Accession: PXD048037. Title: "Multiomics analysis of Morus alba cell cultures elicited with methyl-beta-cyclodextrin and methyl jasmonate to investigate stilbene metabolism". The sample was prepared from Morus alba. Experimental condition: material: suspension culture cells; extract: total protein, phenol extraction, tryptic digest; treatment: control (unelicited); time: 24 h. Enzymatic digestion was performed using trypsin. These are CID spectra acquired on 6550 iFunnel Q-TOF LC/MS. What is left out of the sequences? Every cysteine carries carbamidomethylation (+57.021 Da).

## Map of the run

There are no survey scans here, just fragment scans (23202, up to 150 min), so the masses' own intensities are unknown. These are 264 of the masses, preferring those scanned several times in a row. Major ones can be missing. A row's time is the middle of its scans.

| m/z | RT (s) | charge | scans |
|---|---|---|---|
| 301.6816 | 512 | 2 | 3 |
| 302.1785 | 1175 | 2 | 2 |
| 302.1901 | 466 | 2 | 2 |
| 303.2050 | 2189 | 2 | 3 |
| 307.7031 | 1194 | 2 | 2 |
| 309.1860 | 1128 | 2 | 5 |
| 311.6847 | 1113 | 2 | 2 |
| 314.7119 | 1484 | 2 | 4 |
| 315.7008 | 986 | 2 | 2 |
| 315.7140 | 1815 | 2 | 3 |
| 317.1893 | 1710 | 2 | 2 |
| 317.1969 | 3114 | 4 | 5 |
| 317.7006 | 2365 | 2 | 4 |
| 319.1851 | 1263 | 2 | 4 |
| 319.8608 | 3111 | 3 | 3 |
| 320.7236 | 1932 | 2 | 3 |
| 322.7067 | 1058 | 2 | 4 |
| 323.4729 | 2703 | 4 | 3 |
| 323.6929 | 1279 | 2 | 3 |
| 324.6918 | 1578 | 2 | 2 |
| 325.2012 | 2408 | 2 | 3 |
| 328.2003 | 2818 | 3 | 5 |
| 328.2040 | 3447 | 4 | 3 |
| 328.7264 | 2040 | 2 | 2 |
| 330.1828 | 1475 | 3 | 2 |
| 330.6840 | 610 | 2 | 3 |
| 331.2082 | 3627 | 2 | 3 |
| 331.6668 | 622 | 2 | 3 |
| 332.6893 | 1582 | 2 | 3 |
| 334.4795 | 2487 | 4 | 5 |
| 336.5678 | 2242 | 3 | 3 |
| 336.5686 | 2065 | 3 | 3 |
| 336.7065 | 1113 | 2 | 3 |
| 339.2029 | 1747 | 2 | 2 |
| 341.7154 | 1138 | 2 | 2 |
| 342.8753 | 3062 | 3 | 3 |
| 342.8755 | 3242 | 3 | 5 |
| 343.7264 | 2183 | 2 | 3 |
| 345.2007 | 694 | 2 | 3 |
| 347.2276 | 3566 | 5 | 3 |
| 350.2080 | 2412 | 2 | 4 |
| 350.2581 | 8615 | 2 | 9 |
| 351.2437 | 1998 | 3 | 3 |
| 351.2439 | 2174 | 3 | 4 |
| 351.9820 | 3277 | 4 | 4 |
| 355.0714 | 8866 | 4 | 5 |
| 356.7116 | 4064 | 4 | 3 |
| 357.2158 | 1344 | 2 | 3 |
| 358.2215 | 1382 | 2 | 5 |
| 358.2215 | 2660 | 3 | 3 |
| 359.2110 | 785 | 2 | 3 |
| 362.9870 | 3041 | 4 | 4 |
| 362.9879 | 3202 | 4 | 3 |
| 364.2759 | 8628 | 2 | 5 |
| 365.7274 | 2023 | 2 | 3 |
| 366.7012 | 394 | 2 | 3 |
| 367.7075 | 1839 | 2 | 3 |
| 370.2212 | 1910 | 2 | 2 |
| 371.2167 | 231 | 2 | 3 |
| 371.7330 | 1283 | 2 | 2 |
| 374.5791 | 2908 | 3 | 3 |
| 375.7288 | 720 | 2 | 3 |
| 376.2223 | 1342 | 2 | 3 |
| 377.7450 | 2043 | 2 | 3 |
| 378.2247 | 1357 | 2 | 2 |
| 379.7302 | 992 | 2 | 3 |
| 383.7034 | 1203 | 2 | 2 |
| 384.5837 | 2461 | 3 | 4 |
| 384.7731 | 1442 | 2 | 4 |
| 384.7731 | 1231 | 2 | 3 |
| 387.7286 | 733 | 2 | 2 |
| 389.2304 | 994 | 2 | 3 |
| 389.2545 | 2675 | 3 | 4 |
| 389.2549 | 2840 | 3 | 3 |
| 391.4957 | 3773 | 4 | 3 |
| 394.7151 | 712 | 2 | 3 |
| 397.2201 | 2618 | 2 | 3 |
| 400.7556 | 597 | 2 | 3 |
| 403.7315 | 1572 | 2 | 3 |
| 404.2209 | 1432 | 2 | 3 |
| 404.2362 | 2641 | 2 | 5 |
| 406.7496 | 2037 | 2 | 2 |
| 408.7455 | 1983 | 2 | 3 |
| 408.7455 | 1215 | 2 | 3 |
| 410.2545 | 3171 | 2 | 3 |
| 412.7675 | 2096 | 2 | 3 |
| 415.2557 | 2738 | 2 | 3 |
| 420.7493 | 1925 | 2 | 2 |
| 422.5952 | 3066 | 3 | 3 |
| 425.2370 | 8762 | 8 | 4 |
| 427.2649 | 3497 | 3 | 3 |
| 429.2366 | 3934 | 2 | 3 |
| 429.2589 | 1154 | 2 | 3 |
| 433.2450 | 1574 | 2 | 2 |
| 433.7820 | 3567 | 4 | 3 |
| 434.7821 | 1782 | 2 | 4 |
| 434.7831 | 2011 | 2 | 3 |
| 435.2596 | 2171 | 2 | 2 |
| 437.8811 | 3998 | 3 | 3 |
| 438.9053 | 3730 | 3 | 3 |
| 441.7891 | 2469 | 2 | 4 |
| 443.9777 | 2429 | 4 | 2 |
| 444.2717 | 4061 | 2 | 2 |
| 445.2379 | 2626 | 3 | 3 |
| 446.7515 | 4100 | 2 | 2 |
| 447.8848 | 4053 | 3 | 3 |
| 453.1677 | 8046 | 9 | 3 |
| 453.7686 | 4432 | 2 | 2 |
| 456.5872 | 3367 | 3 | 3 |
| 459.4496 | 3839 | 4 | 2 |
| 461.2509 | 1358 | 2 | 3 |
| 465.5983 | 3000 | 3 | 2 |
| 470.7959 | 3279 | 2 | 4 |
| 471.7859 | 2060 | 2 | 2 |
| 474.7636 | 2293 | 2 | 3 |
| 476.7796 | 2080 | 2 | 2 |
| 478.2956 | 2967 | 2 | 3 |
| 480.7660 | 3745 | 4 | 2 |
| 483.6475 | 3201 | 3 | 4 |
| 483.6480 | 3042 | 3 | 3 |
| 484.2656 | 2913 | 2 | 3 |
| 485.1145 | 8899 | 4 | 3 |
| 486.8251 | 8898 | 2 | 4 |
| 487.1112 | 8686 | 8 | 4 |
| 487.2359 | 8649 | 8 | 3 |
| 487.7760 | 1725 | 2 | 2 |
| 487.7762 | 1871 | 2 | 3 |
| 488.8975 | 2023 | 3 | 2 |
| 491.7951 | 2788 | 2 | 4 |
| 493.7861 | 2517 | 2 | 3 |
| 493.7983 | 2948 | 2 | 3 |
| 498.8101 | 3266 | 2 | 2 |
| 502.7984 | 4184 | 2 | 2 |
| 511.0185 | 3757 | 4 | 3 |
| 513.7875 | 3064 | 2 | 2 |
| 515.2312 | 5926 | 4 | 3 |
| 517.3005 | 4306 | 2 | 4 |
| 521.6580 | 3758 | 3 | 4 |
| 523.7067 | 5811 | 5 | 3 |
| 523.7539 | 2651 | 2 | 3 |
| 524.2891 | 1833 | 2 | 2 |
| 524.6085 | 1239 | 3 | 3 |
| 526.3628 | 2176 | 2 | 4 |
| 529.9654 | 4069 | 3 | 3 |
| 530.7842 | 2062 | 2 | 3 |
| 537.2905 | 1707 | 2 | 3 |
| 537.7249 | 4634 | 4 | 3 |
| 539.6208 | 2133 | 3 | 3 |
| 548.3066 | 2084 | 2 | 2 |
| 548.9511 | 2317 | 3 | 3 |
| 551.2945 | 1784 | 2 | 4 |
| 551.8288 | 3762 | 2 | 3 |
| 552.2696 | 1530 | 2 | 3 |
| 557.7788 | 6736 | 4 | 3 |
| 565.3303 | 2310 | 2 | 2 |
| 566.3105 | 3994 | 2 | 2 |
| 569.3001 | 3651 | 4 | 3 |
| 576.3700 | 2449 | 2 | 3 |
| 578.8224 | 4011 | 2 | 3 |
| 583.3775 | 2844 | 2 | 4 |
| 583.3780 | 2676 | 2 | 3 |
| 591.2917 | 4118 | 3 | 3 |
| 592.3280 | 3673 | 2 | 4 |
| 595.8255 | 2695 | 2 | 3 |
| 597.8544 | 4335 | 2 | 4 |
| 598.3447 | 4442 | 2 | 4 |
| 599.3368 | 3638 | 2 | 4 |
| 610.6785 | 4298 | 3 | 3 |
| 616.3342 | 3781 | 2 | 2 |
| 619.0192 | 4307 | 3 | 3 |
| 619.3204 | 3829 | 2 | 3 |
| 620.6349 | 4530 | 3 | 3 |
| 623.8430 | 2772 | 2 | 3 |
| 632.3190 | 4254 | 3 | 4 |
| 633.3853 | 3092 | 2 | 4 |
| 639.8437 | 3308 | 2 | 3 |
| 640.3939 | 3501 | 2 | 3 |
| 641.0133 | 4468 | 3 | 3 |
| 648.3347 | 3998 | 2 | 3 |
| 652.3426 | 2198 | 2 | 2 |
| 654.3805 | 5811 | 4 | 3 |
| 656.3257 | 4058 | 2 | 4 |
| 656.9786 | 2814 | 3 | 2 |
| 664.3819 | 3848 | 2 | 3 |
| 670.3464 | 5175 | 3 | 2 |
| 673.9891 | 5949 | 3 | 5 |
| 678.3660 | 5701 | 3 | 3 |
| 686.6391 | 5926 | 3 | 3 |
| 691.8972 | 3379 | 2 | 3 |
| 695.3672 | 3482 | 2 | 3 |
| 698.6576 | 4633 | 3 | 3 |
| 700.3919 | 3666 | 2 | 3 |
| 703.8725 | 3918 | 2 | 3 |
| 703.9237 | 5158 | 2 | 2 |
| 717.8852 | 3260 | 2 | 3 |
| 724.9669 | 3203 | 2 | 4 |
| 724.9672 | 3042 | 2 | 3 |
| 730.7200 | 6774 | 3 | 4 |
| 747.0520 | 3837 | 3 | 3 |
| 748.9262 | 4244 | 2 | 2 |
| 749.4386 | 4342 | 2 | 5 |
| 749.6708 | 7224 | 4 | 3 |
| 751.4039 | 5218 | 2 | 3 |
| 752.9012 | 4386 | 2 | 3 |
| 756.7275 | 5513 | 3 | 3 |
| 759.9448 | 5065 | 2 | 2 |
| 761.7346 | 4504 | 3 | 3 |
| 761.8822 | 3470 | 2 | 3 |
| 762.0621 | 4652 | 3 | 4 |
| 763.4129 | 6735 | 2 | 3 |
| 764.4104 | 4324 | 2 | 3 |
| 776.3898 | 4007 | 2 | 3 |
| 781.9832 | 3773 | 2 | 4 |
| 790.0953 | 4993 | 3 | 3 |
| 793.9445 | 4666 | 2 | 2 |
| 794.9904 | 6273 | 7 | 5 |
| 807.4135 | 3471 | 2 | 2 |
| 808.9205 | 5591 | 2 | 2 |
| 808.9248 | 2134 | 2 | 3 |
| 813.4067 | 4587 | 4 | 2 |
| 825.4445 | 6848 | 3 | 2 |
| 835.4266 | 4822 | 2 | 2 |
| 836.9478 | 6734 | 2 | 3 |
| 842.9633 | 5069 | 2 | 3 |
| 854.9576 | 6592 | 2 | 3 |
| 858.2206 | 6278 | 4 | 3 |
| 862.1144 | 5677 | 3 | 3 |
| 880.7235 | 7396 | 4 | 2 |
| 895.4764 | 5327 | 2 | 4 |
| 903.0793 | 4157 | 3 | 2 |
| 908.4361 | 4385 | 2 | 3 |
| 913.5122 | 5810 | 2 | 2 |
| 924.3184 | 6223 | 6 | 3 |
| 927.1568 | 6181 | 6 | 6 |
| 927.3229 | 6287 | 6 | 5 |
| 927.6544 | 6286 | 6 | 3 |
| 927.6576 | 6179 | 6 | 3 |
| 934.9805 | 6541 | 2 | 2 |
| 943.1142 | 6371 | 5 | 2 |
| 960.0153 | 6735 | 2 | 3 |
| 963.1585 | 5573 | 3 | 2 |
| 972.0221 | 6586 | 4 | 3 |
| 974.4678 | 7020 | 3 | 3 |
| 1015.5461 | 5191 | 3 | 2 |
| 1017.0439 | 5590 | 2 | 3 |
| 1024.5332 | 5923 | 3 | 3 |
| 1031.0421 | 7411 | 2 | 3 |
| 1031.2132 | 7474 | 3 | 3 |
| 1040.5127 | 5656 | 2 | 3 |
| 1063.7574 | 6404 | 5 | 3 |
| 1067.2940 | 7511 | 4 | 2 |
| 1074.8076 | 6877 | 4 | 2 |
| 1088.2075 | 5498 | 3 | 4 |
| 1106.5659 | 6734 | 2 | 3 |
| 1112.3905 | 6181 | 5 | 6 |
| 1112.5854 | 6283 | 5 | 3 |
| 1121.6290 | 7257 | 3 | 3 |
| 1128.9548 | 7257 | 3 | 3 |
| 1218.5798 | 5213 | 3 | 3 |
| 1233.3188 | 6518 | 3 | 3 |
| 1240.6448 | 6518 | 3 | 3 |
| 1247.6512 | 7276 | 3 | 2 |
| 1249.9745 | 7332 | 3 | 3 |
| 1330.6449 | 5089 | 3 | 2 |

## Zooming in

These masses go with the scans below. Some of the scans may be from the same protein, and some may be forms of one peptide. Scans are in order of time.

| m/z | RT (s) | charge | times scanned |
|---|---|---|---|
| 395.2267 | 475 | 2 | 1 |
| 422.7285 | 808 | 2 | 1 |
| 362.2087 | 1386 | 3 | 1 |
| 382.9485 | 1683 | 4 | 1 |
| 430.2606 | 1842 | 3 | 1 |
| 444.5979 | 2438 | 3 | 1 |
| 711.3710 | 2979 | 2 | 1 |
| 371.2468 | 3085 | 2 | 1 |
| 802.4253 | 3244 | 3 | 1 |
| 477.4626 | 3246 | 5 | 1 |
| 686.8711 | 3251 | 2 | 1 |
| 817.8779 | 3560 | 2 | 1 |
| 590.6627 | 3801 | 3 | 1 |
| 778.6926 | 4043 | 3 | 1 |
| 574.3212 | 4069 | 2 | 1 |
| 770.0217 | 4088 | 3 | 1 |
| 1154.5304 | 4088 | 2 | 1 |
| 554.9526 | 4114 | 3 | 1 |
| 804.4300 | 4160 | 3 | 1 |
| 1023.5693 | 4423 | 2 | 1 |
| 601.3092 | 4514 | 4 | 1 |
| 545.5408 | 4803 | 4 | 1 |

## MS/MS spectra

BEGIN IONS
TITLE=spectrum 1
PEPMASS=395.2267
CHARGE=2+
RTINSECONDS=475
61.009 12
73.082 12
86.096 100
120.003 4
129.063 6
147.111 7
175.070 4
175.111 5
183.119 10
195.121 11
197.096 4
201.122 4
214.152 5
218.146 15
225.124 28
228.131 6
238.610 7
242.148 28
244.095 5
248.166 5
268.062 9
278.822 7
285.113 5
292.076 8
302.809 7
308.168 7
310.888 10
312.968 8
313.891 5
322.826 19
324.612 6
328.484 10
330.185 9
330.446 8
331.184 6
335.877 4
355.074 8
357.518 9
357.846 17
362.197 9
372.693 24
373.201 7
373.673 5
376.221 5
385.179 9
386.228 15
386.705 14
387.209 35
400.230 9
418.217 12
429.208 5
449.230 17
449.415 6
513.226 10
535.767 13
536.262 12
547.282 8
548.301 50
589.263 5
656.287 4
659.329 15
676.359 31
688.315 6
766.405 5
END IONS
Peak annotations: y1 = 147.111, y3 = 362.197, y4 = 449.230, y4(2+) = 225.124, y5 = 548.301, y6 = 676.359, b2 = 242.148, y6-17 = 659.329, a2 = 214.152, p-18(2+) = 386.228, p-17(2+) = 386.705, internal QVSN = 429.208, L/I immonium = 86.096
Candidate sequences:
- IQVSNTK (fairly high, 95%)
Protein: DNA/RNA-binding protein Alba-like domain-containing protein (L484_022390, W9QSY7, Morus notabilis)

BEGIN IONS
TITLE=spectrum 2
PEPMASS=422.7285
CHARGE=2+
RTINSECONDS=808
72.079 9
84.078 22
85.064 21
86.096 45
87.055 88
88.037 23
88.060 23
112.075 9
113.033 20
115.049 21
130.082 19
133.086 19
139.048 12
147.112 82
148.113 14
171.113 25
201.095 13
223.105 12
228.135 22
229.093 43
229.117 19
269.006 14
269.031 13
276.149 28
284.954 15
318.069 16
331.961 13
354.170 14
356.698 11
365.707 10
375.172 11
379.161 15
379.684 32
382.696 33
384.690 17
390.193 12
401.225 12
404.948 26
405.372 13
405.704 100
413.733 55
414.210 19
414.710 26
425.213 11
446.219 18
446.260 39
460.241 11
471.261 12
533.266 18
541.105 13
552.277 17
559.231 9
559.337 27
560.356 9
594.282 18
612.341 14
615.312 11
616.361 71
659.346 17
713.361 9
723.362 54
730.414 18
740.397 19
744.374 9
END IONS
Peak annotations: y1 = 147.112, y4 = 446.260, y5 = 559.337, y6 = 616.361, y7 = 730.414, y7(2+) = 365.707, b2 = 229.093, y7-18(2+) = 356.698, b6-17 = 552.277, a1 = 87.055, a2 = 201.095, p-17(2+) = 414.210, V immonium = 72.079, L/I immonium = 86.096
Candidate sequences:
- NNGLAVEK (high, 98%)
Protein: DNA/RNA-binding protein Alba-like domain-containing protein (L484_022390, W9QSY7, Morus notabilis)

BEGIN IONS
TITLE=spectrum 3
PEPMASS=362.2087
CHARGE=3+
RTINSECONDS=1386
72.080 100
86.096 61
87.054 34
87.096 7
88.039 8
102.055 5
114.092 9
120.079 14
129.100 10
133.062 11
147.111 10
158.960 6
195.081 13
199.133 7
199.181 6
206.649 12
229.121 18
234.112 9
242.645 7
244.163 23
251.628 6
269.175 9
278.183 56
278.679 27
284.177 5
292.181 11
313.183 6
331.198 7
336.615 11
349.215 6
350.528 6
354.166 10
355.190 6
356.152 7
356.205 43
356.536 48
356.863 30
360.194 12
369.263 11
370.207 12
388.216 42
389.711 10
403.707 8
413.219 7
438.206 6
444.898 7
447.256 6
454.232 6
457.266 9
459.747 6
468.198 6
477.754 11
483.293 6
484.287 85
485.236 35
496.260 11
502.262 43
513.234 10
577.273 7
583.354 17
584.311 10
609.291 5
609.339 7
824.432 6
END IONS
Peak annotations: nothing assigned
Candidate sequences: no confident match

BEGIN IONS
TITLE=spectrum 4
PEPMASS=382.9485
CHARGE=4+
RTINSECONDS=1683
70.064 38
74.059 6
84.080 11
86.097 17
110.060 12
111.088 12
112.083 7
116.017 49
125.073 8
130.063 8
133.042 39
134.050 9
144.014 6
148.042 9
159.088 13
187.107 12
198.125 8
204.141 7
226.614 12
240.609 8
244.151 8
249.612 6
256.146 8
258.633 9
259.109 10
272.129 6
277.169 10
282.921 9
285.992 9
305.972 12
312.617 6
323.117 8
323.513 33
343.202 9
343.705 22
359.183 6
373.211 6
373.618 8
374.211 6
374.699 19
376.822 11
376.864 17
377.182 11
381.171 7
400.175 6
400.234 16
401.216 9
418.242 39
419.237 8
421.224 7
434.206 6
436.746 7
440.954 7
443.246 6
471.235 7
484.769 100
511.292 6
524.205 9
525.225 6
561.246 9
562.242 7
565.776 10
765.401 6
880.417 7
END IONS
Peak annotations: y1(2+) = 74.059, y6(2+) = 343.202, y8(2+) = 484.769, y8(3+) = 323.513, y9(3+) = 376.864, b4 = 401.216, b5 = 561.246, y2-17 = 187.107, internal PWLRPD = 765.401, P immonium = 70.064, K-17 immonium = 84.080, L/I immonium = 86.097, C(cam) immonium = 133.042
Candidate sequences:
- KNGTCPWLRPDGK (medium, 80%)
Protein: S-adenosylmethionine synthase (L484_025140, W9RAW2, Morus notabilis), if the peptide is right

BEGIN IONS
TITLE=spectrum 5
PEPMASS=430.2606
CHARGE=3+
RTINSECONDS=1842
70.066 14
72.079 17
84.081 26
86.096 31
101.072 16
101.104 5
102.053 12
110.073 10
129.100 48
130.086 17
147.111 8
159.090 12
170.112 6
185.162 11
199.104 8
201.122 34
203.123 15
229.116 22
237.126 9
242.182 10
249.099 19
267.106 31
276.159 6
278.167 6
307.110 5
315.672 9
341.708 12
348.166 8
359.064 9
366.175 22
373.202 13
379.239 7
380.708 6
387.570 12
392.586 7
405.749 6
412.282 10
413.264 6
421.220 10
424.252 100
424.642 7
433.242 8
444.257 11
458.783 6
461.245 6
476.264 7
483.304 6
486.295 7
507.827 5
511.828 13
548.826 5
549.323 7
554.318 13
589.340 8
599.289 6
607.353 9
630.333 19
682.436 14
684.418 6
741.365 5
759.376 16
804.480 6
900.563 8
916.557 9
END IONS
Peak annotations: y1 = 147.111, y2 = 276.159, y3 = 373.202, y4 = 486.295, y6(2+) = 341.708, y7(2+) = 405.749, y9(2+) = 511.828, b2 = 267.106, b3 = 366.175, b5 = 607.353, b8 = 916.557, b8(2+) = 458.783, y1-18 = 129.100, y1-17 = 130.086, b2-18 = 249.099, b3-18 = 348.166, b4-18 = 461.245, b5-18 = 589.340, a1 = 102.053, p-18(3+) = 424.252, P immonium = 70.066, V immonium = 72.079, K-17 immonium = 84.081, L/I immonium = 86.096, H immonium = 110.073
Candidate sequences:
- EHVIKPVIPEK (high, 99%)
Protein: S-adenosylmethionine synthase (L484_025140, W9RAW2, Morus notabilis)

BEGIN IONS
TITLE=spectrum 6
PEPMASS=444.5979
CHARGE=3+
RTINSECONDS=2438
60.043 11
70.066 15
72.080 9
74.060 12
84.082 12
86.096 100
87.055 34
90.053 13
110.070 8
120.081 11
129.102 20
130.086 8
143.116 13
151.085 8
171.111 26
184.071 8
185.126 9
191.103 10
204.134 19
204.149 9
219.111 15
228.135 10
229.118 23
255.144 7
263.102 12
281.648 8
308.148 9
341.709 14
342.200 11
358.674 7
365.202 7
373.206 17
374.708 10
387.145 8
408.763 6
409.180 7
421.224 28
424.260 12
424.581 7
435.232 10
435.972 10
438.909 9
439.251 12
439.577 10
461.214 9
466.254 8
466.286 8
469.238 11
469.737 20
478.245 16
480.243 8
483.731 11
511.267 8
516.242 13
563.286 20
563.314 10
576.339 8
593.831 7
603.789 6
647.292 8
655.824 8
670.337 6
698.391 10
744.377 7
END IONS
Peak annotations: nothing assigned
Candidate sequences: no confident match

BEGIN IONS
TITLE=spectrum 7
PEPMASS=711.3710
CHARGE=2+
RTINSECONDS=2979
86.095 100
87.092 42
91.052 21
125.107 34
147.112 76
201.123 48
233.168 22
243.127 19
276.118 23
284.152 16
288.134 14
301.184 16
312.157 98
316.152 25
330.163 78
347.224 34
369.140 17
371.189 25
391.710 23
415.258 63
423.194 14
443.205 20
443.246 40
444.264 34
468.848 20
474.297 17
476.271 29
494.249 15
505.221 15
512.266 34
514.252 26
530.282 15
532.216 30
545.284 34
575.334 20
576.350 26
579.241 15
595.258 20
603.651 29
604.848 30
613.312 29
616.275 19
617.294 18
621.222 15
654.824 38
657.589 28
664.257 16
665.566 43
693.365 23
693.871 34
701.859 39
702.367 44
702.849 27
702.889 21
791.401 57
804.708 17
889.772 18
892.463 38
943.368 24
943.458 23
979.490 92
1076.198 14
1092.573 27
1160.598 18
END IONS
Peak annotations: y1 = 147.112, y3 = 347.224, y4 = 476.271, y5 = 575.334, y7 = 791.401, y8 = 892.463, y9 = 979.490, y10 = 1092.573, y12(2+) = 654.824, b2 = 201.123, b3 = 330.163, b4 = 443.246, b5 = 530.282, b3-18 = 312.157, b5-18 = 512.266, b6-18 = 613.312, p-18(2+) = 702.367, p-17(2+) = 702.849, internal STS = 276.118, L/I immonium = 86.095
Candidate sequences:
- LSELSTSEVESLK (high, 99%)
Protein: histidinol dehydrogenase (L484_025932, W9RFM1, Morus notabilis)

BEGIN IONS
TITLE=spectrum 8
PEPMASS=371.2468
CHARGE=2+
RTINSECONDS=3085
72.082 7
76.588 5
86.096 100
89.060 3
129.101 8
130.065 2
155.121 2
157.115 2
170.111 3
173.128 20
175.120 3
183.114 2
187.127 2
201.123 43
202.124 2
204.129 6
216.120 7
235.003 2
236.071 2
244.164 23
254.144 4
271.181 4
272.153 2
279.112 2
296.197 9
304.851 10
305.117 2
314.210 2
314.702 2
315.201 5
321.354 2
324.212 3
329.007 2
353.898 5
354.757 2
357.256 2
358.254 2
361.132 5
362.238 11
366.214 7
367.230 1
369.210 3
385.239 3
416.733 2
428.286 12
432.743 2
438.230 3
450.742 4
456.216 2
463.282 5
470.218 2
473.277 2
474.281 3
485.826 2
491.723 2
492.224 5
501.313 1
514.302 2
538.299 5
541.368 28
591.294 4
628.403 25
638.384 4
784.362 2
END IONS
Peak annotations: y2 = 244.164, y3 = 357.256, y4 = 428.286, y5 = 541.368, y6 = 628.403, y6(2+) = 314.702, b2 = 201.123, b3 = 314.210, b4 = 385.239, y1-18 = 129.101, b2-18 = 183.114, b3-18 = 296.197, b4-18 = 367.230, a2 = 173.128, p-18(2+) = 362.238, L/I immonium = 86.096
Candidate sequences:
- LSLAIPK (fairly high, 95%)
Protein: ATP phosphoribosyltransferase (L484_018444, W9QK95, Morus notabilis)

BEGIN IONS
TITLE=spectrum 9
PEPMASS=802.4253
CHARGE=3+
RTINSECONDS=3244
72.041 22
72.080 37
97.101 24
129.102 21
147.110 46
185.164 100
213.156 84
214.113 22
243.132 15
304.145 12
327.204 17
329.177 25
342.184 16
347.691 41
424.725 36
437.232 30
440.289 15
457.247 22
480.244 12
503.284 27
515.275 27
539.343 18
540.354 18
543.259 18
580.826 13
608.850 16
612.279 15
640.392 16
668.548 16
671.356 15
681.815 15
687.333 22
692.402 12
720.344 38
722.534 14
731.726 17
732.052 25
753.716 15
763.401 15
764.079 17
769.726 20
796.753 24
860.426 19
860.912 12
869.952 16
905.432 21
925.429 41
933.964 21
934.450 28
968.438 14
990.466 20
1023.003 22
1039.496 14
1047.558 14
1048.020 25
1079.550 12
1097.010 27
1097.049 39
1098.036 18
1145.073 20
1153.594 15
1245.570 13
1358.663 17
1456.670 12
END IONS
Peak annotations: y1 = 147.110, y10 = 1047.558, y11(2+) = 580.826, y17(2+) = 933.964, y20(2+) = 1097.049, y21(2+) = 1153.594, b2 = 213.156, b5 = 539.343, b12 = 1358.663, b19(2+) = 1023.003, b20(2+) = 1079.550, y1-18 = 129.102, y9-17(2+) = 480.244, y10-18(2+) = 515.275, y16-18(2+) = 860.426, y16-17(2+) = 860.912, y17-17(2+) = 925.429, y21-17(2+) = 1145.073, a2 = 185.164, p-17(3+) = 796.753, V immonium = 72.080
Candidate sequences:
- VLVNIEQQSPDIAQGVHGHLTK and a sodium ion in place of a proton (+21.982 Da), position not fixed by the fragments (low, 40%)
Protein: S-adenosylmethionine synthase (L484_025140, W9RAW2, Morus notabilis), if the peptide is right

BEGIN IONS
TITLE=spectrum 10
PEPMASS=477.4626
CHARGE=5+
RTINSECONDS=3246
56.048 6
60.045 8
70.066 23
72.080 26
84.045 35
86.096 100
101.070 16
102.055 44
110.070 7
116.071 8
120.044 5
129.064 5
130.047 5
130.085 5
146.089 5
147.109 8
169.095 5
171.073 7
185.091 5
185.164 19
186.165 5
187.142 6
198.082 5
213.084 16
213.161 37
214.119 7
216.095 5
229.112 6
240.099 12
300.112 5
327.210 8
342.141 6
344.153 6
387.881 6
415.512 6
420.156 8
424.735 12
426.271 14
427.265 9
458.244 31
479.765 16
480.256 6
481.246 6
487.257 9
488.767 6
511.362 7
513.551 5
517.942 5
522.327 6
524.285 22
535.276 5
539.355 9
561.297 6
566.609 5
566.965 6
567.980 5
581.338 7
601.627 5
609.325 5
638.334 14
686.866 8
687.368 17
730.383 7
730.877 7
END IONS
Peak annotations: y8(2+) = 424.735, y9(2+) = 488.767, y10(2+) = 524.285, y12(2+) = 638.334, y13(2+) = 686.866, y13(3+) = 458.244, y14(2+) = 730.383, y14(3+) = 487.257, b2 = 213.161, b4 = 426.271, b5 = 539.355, y1-17 = 130.085, y2-17(2+) = 116.071, y9-18(2+) = 479.765, y9-17(2+) = 480.256, b5-17 = 522.327, a2 = 185.164, internal SP = 185.091, internal PD = 213.084, internal VN = 214.119, internal QS = 216.095, internal QQS = 344.153, S immonium = 60.045, P immonium = 70.066, V immonium = 72.080, E-18 immonium = 84.045, L/I immonium = 86.096, Q immonium = 101.070, E immonium = 102.055, H immonium = 110.070
Candidate sequences:
- VLVNIEQQSPDIAQGVHGHLTK (fairly high, 90%)
Protein: S-adenosylmethionine synthase (L484_025140, W9RAW2, Morus notabilis)

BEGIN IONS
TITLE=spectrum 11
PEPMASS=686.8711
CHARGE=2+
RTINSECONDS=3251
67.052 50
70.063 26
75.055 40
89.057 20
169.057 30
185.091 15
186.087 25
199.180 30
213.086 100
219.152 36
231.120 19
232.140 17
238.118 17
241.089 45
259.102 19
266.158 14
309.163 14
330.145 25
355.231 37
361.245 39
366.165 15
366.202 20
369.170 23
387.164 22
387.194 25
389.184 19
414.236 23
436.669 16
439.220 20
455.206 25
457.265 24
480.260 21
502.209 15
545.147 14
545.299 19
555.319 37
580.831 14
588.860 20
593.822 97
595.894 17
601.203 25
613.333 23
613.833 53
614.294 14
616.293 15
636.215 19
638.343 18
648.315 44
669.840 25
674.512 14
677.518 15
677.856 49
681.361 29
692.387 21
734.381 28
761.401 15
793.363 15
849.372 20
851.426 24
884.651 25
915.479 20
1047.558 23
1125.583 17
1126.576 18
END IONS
Peak annotations: y3 = 361.245, y5 = 555.319, y6 = 692.387, y10 = 1047.558, y11(2+) = 580.831, y12(2+) = 638.343, b2 = 213.086, b7 = 681.361, b11 = 1125.583, y9-17(2+) = 480.260, a2 = 185.091, p-18(2+) = 677.856, P immonium = 70.063
Candidate sequences:
- PDIAQGVHGHLTK (high, 98%)
Protein: S-adenosylmethionine synthase (L484_025140, W9RAW2, Morus notabilis)

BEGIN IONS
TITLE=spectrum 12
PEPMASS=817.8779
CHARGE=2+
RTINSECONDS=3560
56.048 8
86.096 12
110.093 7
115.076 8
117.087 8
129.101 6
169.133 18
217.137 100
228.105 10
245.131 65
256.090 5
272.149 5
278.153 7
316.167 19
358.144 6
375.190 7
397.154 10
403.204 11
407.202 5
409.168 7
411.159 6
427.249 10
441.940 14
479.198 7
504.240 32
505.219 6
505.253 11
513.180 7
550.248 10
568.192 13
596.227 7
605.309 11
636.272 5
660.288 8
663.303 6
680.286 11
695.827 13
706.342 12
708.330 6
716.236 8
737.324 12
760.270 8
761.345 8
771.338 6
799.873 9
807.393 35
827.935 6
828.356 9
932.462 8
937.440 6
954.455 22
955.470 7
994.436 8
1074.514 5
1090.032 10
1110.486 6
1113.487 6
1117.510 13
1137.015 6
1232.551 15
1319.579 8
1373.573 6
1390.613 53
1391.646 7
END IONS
Peak annotations: y2 = 278.153, y3 = 407.202, y4 = 504.240, y6 = 706.342, y7 = 807.393, y8 = 954.455, y9 = 1117.510, y10 = 1232.551, y11 = 1319.579, y11(2+) = 660.288, y12 = 1390.613, y12(2+) = 695.827, y13(2+) = 761.345, b2 = 245.131, b3 = 316.167, b4 = 403.204, b7 = 828.356, y1-18 = 129.101, y8-17 = 937.440, y12-17 = 1373.573, b10-18 = 1113.487, a2 = 217.137, internal PEM = 358.144, L/I immonium = 86.096
Candidate sequences:
- IMASDYFTTTPEMK (high, 99%)
Protein: Glycine-rich protein (L484_021067, W9R1K2, Morus notabilis)

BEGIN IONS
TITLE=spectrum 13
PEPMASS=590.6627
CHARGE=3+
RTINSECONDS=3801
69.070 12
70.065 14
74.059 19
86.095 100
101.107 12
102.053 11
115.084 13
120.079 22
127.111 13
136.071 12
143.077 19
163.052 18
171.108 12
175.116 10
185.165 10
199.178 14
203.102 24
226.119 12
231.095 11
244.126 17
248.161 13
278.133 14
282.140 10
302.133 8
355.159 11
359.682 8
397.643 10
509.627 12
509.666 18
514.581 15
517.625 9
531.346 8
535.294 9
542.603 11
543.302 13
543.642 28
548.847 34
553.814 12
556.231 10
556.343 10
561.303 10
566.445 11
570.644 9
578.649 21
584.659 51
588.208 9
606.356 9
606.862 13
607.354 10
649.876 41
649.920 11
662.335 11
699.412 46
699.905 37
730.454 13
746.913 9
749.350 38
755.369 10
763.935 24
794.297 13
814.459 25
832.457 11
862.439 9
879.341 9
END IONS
Peak annotations: y1 = 175.116, y6 = 730.454, y10(2+) = 548.847, y11(2+) = 606.356, y12(2+) = 649.876, y13(2+) = 699.412, y14(2+) = 763.935, y14(3+) = 509.627, y15(2+) = 814.459, y15(3+) = 543.302, b3 = 244.126, b3-18 = 226.119, b4-18 = 355.159, p-18(3+) = 584.659, internal ATE = 302.133, P immonium = 70.065, L/I immonium = 86.095, K immonium = 101.107
Candidate sequences:
- AATEVSDGPVLSLINKR (high, 99%)
Protein: Glycine-rich protein (L484_021067, W9R1K2, Morus notabilis)

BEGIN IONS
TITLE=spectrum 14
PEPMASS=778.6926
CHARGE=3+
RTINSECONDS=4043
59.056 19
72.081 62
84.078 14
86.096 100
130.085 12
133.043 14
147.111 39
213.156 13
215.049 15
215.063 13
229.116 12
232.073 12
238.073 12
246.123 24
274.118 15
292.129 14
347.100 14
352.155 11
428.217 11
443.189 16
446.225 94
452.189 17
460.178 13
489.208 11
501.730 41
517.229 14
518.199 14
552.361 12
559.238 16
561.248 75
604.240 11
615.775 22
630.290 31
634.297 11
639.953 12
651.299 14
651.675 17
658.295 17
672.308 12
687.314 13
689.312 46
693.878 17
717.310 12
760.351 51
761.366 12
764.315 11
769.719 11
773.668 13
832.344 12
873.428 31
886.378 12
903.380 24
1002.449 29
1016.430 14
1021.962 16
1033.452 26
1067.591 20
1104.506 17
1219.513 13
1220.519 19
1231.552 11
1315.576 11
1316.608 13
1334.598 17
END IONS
Peak annotations: y1 = 147.111, y4 = 446.225, y5 = 561.248, y6 = 689.312, y7 = 760.351, y8 = 873.428, y9 = 1033.452, y9(2+) = 517.229, y10 = 1104.506, y11 = 1219.513, b2 = 274.118, b5 = 630.290, b6 = 717.310, b7 = 832.344, b8 = 903.380, b9 = 1002.449, y1-17 = 130.085, y4-18 = 428.217, y9-17 = 1016.430, y12-17 = 1315.576, y12-17(2+) = 658.295, y19-18(2+) = 1021.962, b8-17 = 886.378, a2 = 246.123, internal LD = 229.116, internal AC = 232.073, internal DAC = 347.100, V immonium = 72.081, L/I immonium = 86.096, C(cam) immonium = 133.043, y11 M+1 = 1220.519
Candidate sequences:
- LCDQISDAVLDACLAQDPDSK (high, 99%)
Protein: a variant or close relative of S-adenosylmethionine synthase (L484_025140, W9RAW2, Morus notabilis)

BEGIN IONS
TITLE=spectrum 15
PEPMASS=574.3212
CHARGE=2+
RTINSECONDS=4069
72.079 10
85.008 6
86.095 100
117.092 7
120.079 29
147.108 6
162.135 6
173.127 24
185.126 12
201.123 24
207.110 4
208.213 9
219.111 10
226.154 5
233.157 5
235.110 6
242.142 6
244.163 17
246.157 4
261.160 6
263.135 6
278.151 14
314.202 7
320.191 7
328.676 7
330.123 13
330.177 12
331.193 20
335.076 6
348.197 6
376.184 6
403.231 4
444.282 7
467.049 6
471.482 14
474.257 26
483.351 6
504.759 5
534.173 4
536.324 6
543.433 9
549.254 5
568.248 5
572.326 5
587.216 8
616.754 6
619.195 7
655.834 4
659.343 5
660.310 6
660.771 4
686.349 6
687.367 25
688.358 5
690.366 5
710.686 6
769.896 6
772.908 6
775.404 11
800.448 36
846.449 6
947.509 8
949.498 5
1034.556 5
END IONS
Peak annotations: y2 = 244.163, y3 = 331.193, y4 = 444.282, y6 = 687.367, y7 = 800.448, y8 = 947.509, y8(2+) = 474.257, y9 = 1034.556, b2 = 201.123, b3 = 348.197, y2-18 = 226.154, b3-18 = 330.177, b6-18 = 686.349, a2 = 173.127, a3 = 320.191, internal FL = 261.160, internal FLD = 376.184, L/I immonium = 86.095, F immonium = 120.079
Candidate sequences:
- LSFLDQLSPK (high, 99%)
Protein: Vinorine synthase (L484_027602, W9RCH6, Morus notabilis)

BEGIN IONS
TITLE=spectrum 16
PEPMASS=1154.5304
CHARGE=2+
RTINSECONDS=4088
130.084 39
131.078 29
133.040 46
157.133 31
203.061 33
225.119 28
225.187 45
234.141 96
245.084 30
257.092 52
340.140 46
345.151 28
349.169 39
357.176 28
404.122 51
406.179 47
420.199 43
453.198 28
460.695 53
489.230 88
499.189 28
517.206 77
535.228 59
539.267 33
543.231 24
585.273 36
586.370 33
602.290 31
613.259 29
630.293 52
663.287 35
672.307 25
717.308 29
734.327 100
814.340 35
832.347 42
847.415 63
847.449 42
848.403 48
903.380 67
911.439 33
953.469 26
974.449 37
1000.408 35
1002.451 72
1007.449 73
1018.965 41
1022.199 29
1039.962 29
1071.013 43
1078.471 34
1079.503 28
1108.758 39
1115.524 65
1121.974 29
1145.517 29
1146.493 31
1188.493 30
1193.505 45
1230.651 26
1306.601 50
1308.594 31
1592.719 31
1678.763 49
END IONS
Peak annotations: y2 = 234.141, y3 = 349.169, y5 = 535.228, y6 = 663.287, y7 = 734.327, y8 = 847.415, y9 = 1007.449, y10 = 1078.471, y11 = 1193.505, y12 = 1306.601, y16 = 1678.763, b4 = 517.206, b5 = 630.293, b7 = 832.347, b8 = 903.380, b9 = 1002.451, b10 = 1115.524, y1-17 = 130.084, y7-17 = 717.308, b4-18 = 499.189, b5-17 = 613.259, b7-18 = 814.340, a5 = 602.290, p-18(2+) = 1145.517, internal DQI = 357.176, internal CDQ = 404.122
Candidate sequences:
- LCDQISDAVLDACLAQDADSK (high, 99%)
Protein: S-adenosylmethionine synthase (L484_025140, W9RAW2, Morus notabilis)

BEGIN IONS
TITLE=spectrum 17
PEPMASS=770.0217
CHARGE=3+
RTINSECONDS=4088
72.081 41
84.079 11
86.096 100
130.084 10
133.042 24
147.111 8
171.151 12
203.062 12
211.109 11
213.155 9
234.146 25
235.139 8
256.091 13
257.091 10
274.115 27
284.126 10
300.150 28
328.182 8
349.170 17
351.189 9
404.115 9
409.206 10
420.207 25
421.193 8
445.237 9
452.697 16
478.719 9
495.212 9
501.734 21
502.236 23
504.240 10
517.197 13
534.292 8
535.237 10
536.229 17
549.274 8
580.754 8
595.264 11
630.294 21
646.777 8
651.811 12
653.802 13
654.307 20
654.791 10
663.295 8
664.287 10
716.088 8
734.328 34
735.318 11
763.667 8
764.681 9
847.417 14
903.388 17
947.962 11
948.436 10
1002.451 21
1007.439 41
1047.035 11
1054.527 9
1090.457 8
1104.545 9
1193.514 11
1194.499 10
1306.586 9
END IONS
Same neutral mass as scan 16, at another charge and at about the same time. Shared peaks include scan 16's y3, y5, y6, y7, y8, y9, y11 and y12.
Peak annotations: y1 = 147.111, y2 = 234.146, y3 = 349.170, y4 = 420.207, y5 = 535.237, y6 = 663.295, y7 = 734.328, y8 = 847.417, y9 = 1007.439, y11 = 1193.514, y12 = 1306.586, y12(2+) = 653.802, b5 = 630.294, b8 = 903.388, b9 = 1002.451, y1-17 = 130.084, y9-18(2+) = 495.212, V immonium = 72.081, L/I immonium = 86.096, C(cam) immonium = 133.042, y12(2+) M+1 = 654.307
Candidate sequences:
- LCDQISDAVLDACLAQDADSK (high, 99%)
Protein: S-adenosylmethionine synthase (L484_025140, W9RAW2, Morus notabilis)

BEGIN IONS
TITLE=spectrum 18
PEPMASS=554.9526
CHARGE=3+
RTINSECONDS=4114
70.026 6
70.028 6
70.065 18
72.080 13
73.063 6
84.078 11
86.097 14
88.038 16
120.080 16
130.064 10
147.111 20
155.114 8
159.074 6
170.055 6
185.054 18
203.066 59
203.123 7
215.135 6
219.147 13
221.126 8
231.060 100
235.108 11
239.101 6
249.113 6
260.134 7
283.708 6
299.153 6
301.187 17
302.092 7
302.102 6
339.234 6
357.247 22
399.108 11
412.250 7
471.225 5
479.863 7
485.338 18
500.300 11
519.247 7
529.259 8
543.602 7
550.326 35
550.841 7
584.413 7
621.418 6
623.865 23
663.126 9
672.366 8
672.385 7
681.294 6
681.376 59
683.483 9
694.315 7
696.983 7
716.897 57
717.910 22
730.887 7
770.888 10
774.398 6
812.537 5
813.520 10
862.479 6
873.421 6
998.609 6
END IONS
Peak annotations: y1 = 147.111, y3 = 357.247, y4 = 485.338, y5 = 584.413, y6 = 683.483, y7 = 812.537, y8 = 998.609, y9(2+) = 550.326, y10(2+) = 623.865, y11(2+) = 681.376, y12(2+) = 716.897, y13(2+) = 774.398, b2 = 231.060, b3 = 302.102, y11-18(2+) = 672.366, b4-18 = 399.108, a1 = 88.038, a2 = 203.066, P immonium = 70.065, V immonium = 72.080, L/I immonium = 86.097, F immonium = 120.080
Candidate sequences:
- DDADFTWEVVKPLK (high, 99%)
Protein: S-adenosylmethionine synthase (L484_025140, W9RAW2, Morus notabilis)

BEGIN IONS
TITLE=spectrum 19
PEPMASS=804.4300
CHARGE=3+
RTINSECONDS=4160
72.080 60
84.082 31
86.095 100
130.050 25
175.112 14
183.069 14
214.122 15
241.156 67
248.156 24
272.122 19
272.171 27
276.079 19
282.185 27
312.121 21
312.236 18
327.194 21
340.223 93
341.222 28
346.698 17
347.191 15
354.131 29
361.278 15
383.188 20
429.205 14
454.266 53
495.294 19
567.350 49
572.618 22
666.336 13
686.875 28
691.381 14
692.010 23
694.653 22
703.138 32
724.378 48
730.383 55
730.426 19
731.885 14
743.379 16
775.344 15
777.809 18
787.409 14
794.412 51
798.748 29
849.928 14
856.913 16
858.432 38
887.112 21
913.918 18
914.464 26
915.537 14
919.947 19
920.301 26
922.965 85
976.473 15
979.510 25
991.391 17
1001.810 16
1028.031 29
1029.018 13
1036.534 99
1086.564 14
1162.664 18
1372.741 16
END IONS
Peak annotations: y2 = 248.156, y6(2+) = 346.698, y13 = 1372.741, y13(2+) = 686.875, y14(2+) = 730.383, y15(2+) = 794.412, y16(2+) = 858.432, y17(2+) = 922.965, y18(2+) = 979.510, y19(2+) = 1036.534, y20(3+) = 724.378, b2 = 241.156, b3 = 340.223, b4 = 454.266, b5 = 567.350, y16-17(2+) = 849.928, y17-17(2+) = 914.464, y19-17(2+) = 1028.031, p-17(3+) = 798.748, V immonium = 72.080, K-17 immonium = 84.082, L/I immonium = 86.095
Candidate sequences:
- (+27.99)-VLVNIEQQSPDIAQGVHGHLTK (low, 40%)
Protein: S-adenosylmethionine synthase (L484_025140, W9RAW2, Morus notabilis), if the peptide is right

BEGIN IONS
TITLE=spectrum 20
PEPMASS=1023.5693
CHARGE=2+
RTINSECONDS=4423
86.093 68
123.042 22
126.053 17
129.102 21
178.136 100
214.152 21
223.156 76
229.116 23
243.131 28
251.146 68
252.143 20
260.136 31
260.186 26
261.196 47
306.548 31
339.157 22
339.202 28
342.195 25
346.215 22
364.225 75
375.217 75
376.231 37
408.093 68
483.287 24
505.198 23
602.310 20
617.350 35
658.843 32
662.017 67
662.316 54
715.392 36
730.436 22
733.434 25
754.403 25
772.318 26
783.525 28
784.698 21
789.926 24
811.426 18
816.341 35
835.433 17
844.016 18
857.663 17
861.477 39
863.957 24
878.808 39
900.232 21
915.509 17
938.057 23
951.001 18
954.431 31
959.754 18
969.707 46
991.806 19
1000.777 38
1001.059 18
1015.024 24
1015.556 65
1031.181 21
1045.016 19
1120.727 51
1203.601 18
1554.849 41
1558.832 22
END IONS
Peak annotations: y3 = 375.217, y5 = 617.350, y6 = 730.436, y13 = 1554.849, b2 = 251.146, b3 = 364.225, b6 = 733.434, b7 = 861.477, b10 = 1203.601, b10(2+) = 602.310, b11(2+) = 658.843, b12(2+) = 715.392, b13 = 1558.832, y1-18 = 129.102, b3-18 = 346.215, a2 = 223.156, internal ILQQ = 483.287, L/I immonium = 86.093
Candidate sequences:
- HILQQLQNNNIIELDLK (high, 99%)
Protein: 40S ribosomal protein S19-1 (L484_021008, W9QIN8, Morus notabilis)

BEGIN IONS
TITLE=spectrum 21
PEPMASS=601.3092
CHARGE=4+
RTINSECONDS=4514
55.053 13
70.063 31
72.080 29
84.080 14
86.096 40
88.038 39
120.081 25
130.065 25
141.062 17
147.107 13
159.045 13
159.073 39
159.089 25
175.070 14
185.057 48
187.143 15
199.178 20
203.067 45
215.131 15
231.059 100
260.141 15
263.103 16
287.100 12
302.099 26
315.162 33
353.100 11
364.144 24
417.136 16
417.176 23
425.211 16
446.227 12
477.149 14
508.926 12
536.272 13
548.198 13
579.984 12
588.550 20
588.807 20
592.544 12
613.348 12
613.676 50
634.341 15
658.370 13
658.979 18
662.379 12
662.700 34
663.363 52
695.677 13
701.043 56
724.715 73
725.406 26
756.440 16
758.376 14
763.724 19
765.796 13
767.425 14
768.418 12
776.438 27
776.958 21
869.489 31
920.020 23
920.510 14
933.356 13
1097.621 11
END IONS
Compared with scan 18, the neutral mass is about 739.37 Da heavier. The peaks in common include scan 18's b2 and b3. Shifted by that mass, divided by the ion's charge: that scan's y9(2+) to 920.020 (y15(2+) here).
Peak annotations: y3 = 315.162, y6 = 758.376, y13(2+) = 776.438, y14(2+) = 869.489, y14(3+) = 579.984, y15(2+) = 920.020, y15(3+) = 613.676, y16(3+) = 662.700, y17(3+) = 701.043, y18(3+) = 724.715, b2 = 231.059, b3 = 302.099, a1 = 88.038, a2 = 203.067, internal DF = 263.103, internal TWE = 417.176, P immonium = 70.063, V immonium = 72.080, K-17 immonium = 84.080, L/I immonium = 86.096, F immonium = 120.081
Candidate sequences:
- DDADFTWEVVKPLKWEKPQA (fairly high, 90%)
Protein: S-adenosylmethionine synthase (L484_025140, W9RAW2, Morus notabilis)

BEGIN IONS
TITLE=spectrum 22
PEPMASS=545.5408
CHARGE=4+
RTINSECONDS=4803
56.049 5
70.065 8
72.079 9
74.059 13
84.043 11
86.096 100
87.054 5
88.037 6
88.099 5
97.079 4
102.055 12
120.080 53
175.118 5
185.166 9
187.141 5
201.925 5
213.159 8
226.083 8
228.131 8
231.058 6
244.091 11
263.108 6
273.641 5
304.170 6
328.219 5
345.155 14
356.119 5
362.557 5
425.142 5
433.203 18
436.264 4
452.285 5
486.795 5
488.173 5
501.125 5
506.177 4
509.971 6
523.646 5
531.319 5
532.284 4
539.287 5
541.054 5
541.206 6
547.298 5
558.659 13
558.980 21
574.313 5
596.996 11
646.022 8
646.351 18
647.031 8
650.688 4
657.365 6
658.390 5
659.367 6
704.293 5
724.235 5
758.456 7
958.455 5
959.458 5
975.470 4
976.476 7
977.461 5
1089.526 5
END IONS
Peak annotations: y1 = 175.118, y4 = 531.319, y6 = 758.456, y7(2+) = 436.264, y8(2+) = 486.795, y9(3+) = 362.557, y14(3+) = 558.659, y15(3+) = 596.996, y16(3+) = 646.022, b2 = 244.091, b4 = 506.177, b2-18 = 226.083, b4-18 = 488.173, a1 = 102.055, internal IN = 228.131, internal ITI = 328.219, P immonium = 70.065, T immonium = 74.059, E-18 immonium = 84.043, L/I immonium = 86.096, N immonium = 87.054, F immonium = 120.080, y16(3+) M+1 = 646.351
Candidate sequences:
- ENFDFRPGMITINLDLKR (high, 99%)
Protein: a variant or close relative of S-adenosylmethionine synthase (L484_025140, W9RAW2, Morus notabilis)
Likely also present: VLNFAIDDSILEER, charge 3, m/z 545.29; its peaks: b2 = 213.159, y3 = 433.203, b6 = 658.390, y5 = 659.367, b9 = 975.470

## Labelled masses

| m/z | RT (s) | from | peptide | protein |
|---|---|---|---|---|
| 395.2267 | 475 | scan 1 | IQVSNTK | DNA/RNA-binding protein Alba-like domain-containing protein (W9QSY7) |
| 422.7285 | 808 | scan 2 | NNGLAVEK | DNA/RNA-binding protein Alba-like domain-containing protein (W9QSY7) |
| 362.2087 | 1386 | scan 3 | not assigned | - |
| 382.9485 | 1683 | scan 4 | KNGTCPWLRPDGK (uncertain) | S-adenosylmethionine synthase (W9RAW2), if the peptide is right |
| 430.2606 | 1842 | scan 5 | EHVIKPVIPEK | S-adenosylmethionine synthase (W9RAW2) |
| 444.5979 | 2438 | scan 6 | not assigned | - |
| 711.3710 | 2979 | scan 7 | LSELSTSEVESLK | histidinol dehydrogenase (W9RFM1) |
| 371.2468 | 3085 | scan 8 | LSLAIPK | ATP phosphoribosyltransferase (W9QK95) |
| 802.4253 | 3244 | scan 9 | VLVNIEQQSPDIAQGVHGHLTK + a sodium ion in place of a proton (+21.982 Da) (site open) (only a guess) | S-adenosylmethionine synthase (W9RAW2), if the peptide is right |
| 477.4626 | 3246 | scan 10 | VLVNIEQQSPDIAQGVHGHLTK | S-adenosylmethionine synthase (W9RAW2) |
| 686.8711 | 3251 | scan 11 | PDIAQGVHGHLTK | S-adenosylmethionine synthase (W9RAW2) |
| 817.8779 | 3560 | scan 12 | IMASDYFTTTPEMK | Glycine-rich protein (W9R1K2) |
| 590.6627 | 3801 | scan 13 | AATEVSDGPVLSLINKR | Glycine-rich protein (W9R1K2) |
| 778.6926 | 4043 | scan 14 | LCDQISDAVLDACLAQDPDSK | a variant or close relative of S-adenosylmethionine synthase (W9RAW2) |
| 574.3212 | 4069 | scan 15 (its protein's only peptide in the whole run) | LSFLDQLSPK | Vinorine synthase (W9RCH6) (rests on one peptide) |
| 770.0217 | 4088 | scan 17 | LCDQISDAVLDACLAQDADSK | S-adenosylmethionine synthase (W9RAW2) |
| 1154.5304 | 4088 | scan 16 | LCDQISDAVLDACLAQDADSK | S-adenosylmethionine synthase (W9RAW2) |
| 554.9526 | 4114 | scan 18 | DDADFTWEVVKPLK | S-adenosylmethionine synthase (W9RAW2) |
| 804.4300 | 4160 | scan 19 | (+27.99)-VLVNIEQQSPDIAQGVHGHLTK (only a guess) | S-adenosylmethionine synthase (W9RAW2), if the peptide is right |
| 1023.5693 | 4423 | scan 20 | HILQQLQNNNIIELDLK | 40S ribosomal protein S19-1 (W9QIN8) |
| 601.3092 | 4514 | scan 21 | DDADFTWEVVKPLKWEKPQA | S-adenosylmethionine synthase (W9RAW2) |
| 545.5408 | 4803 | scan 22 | ENFDFRPGMITINLDLKR | a variant or close relative of S-adenosylmethionine synthase (W9RAW2) |

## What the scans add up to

- Scans 1 and 2: 2 peptides of DNA/RNA-binding protein Alba-like domain-containing protein (L484_022390, W9QSY7, Morus notabilis). These scans cover residues 24-30 and 71-78 of its 131 residues.
- Scans 5, 10, 11, 14, 16, 17, 18, 21 and 22: 8 peptides of S-adenosylmethionine synthase (L484_025140, W9RAW2, Morus notabilis) or of its close relatives. Scans 4, 9 and 19 may belong here too.
- Scans 12 and 13: 2 peptides of Glycine-rich protein (L484_021067, W9R1K2, Morus notabilis). These scans cover residues 2-18 and 231-244 of its 458 residues.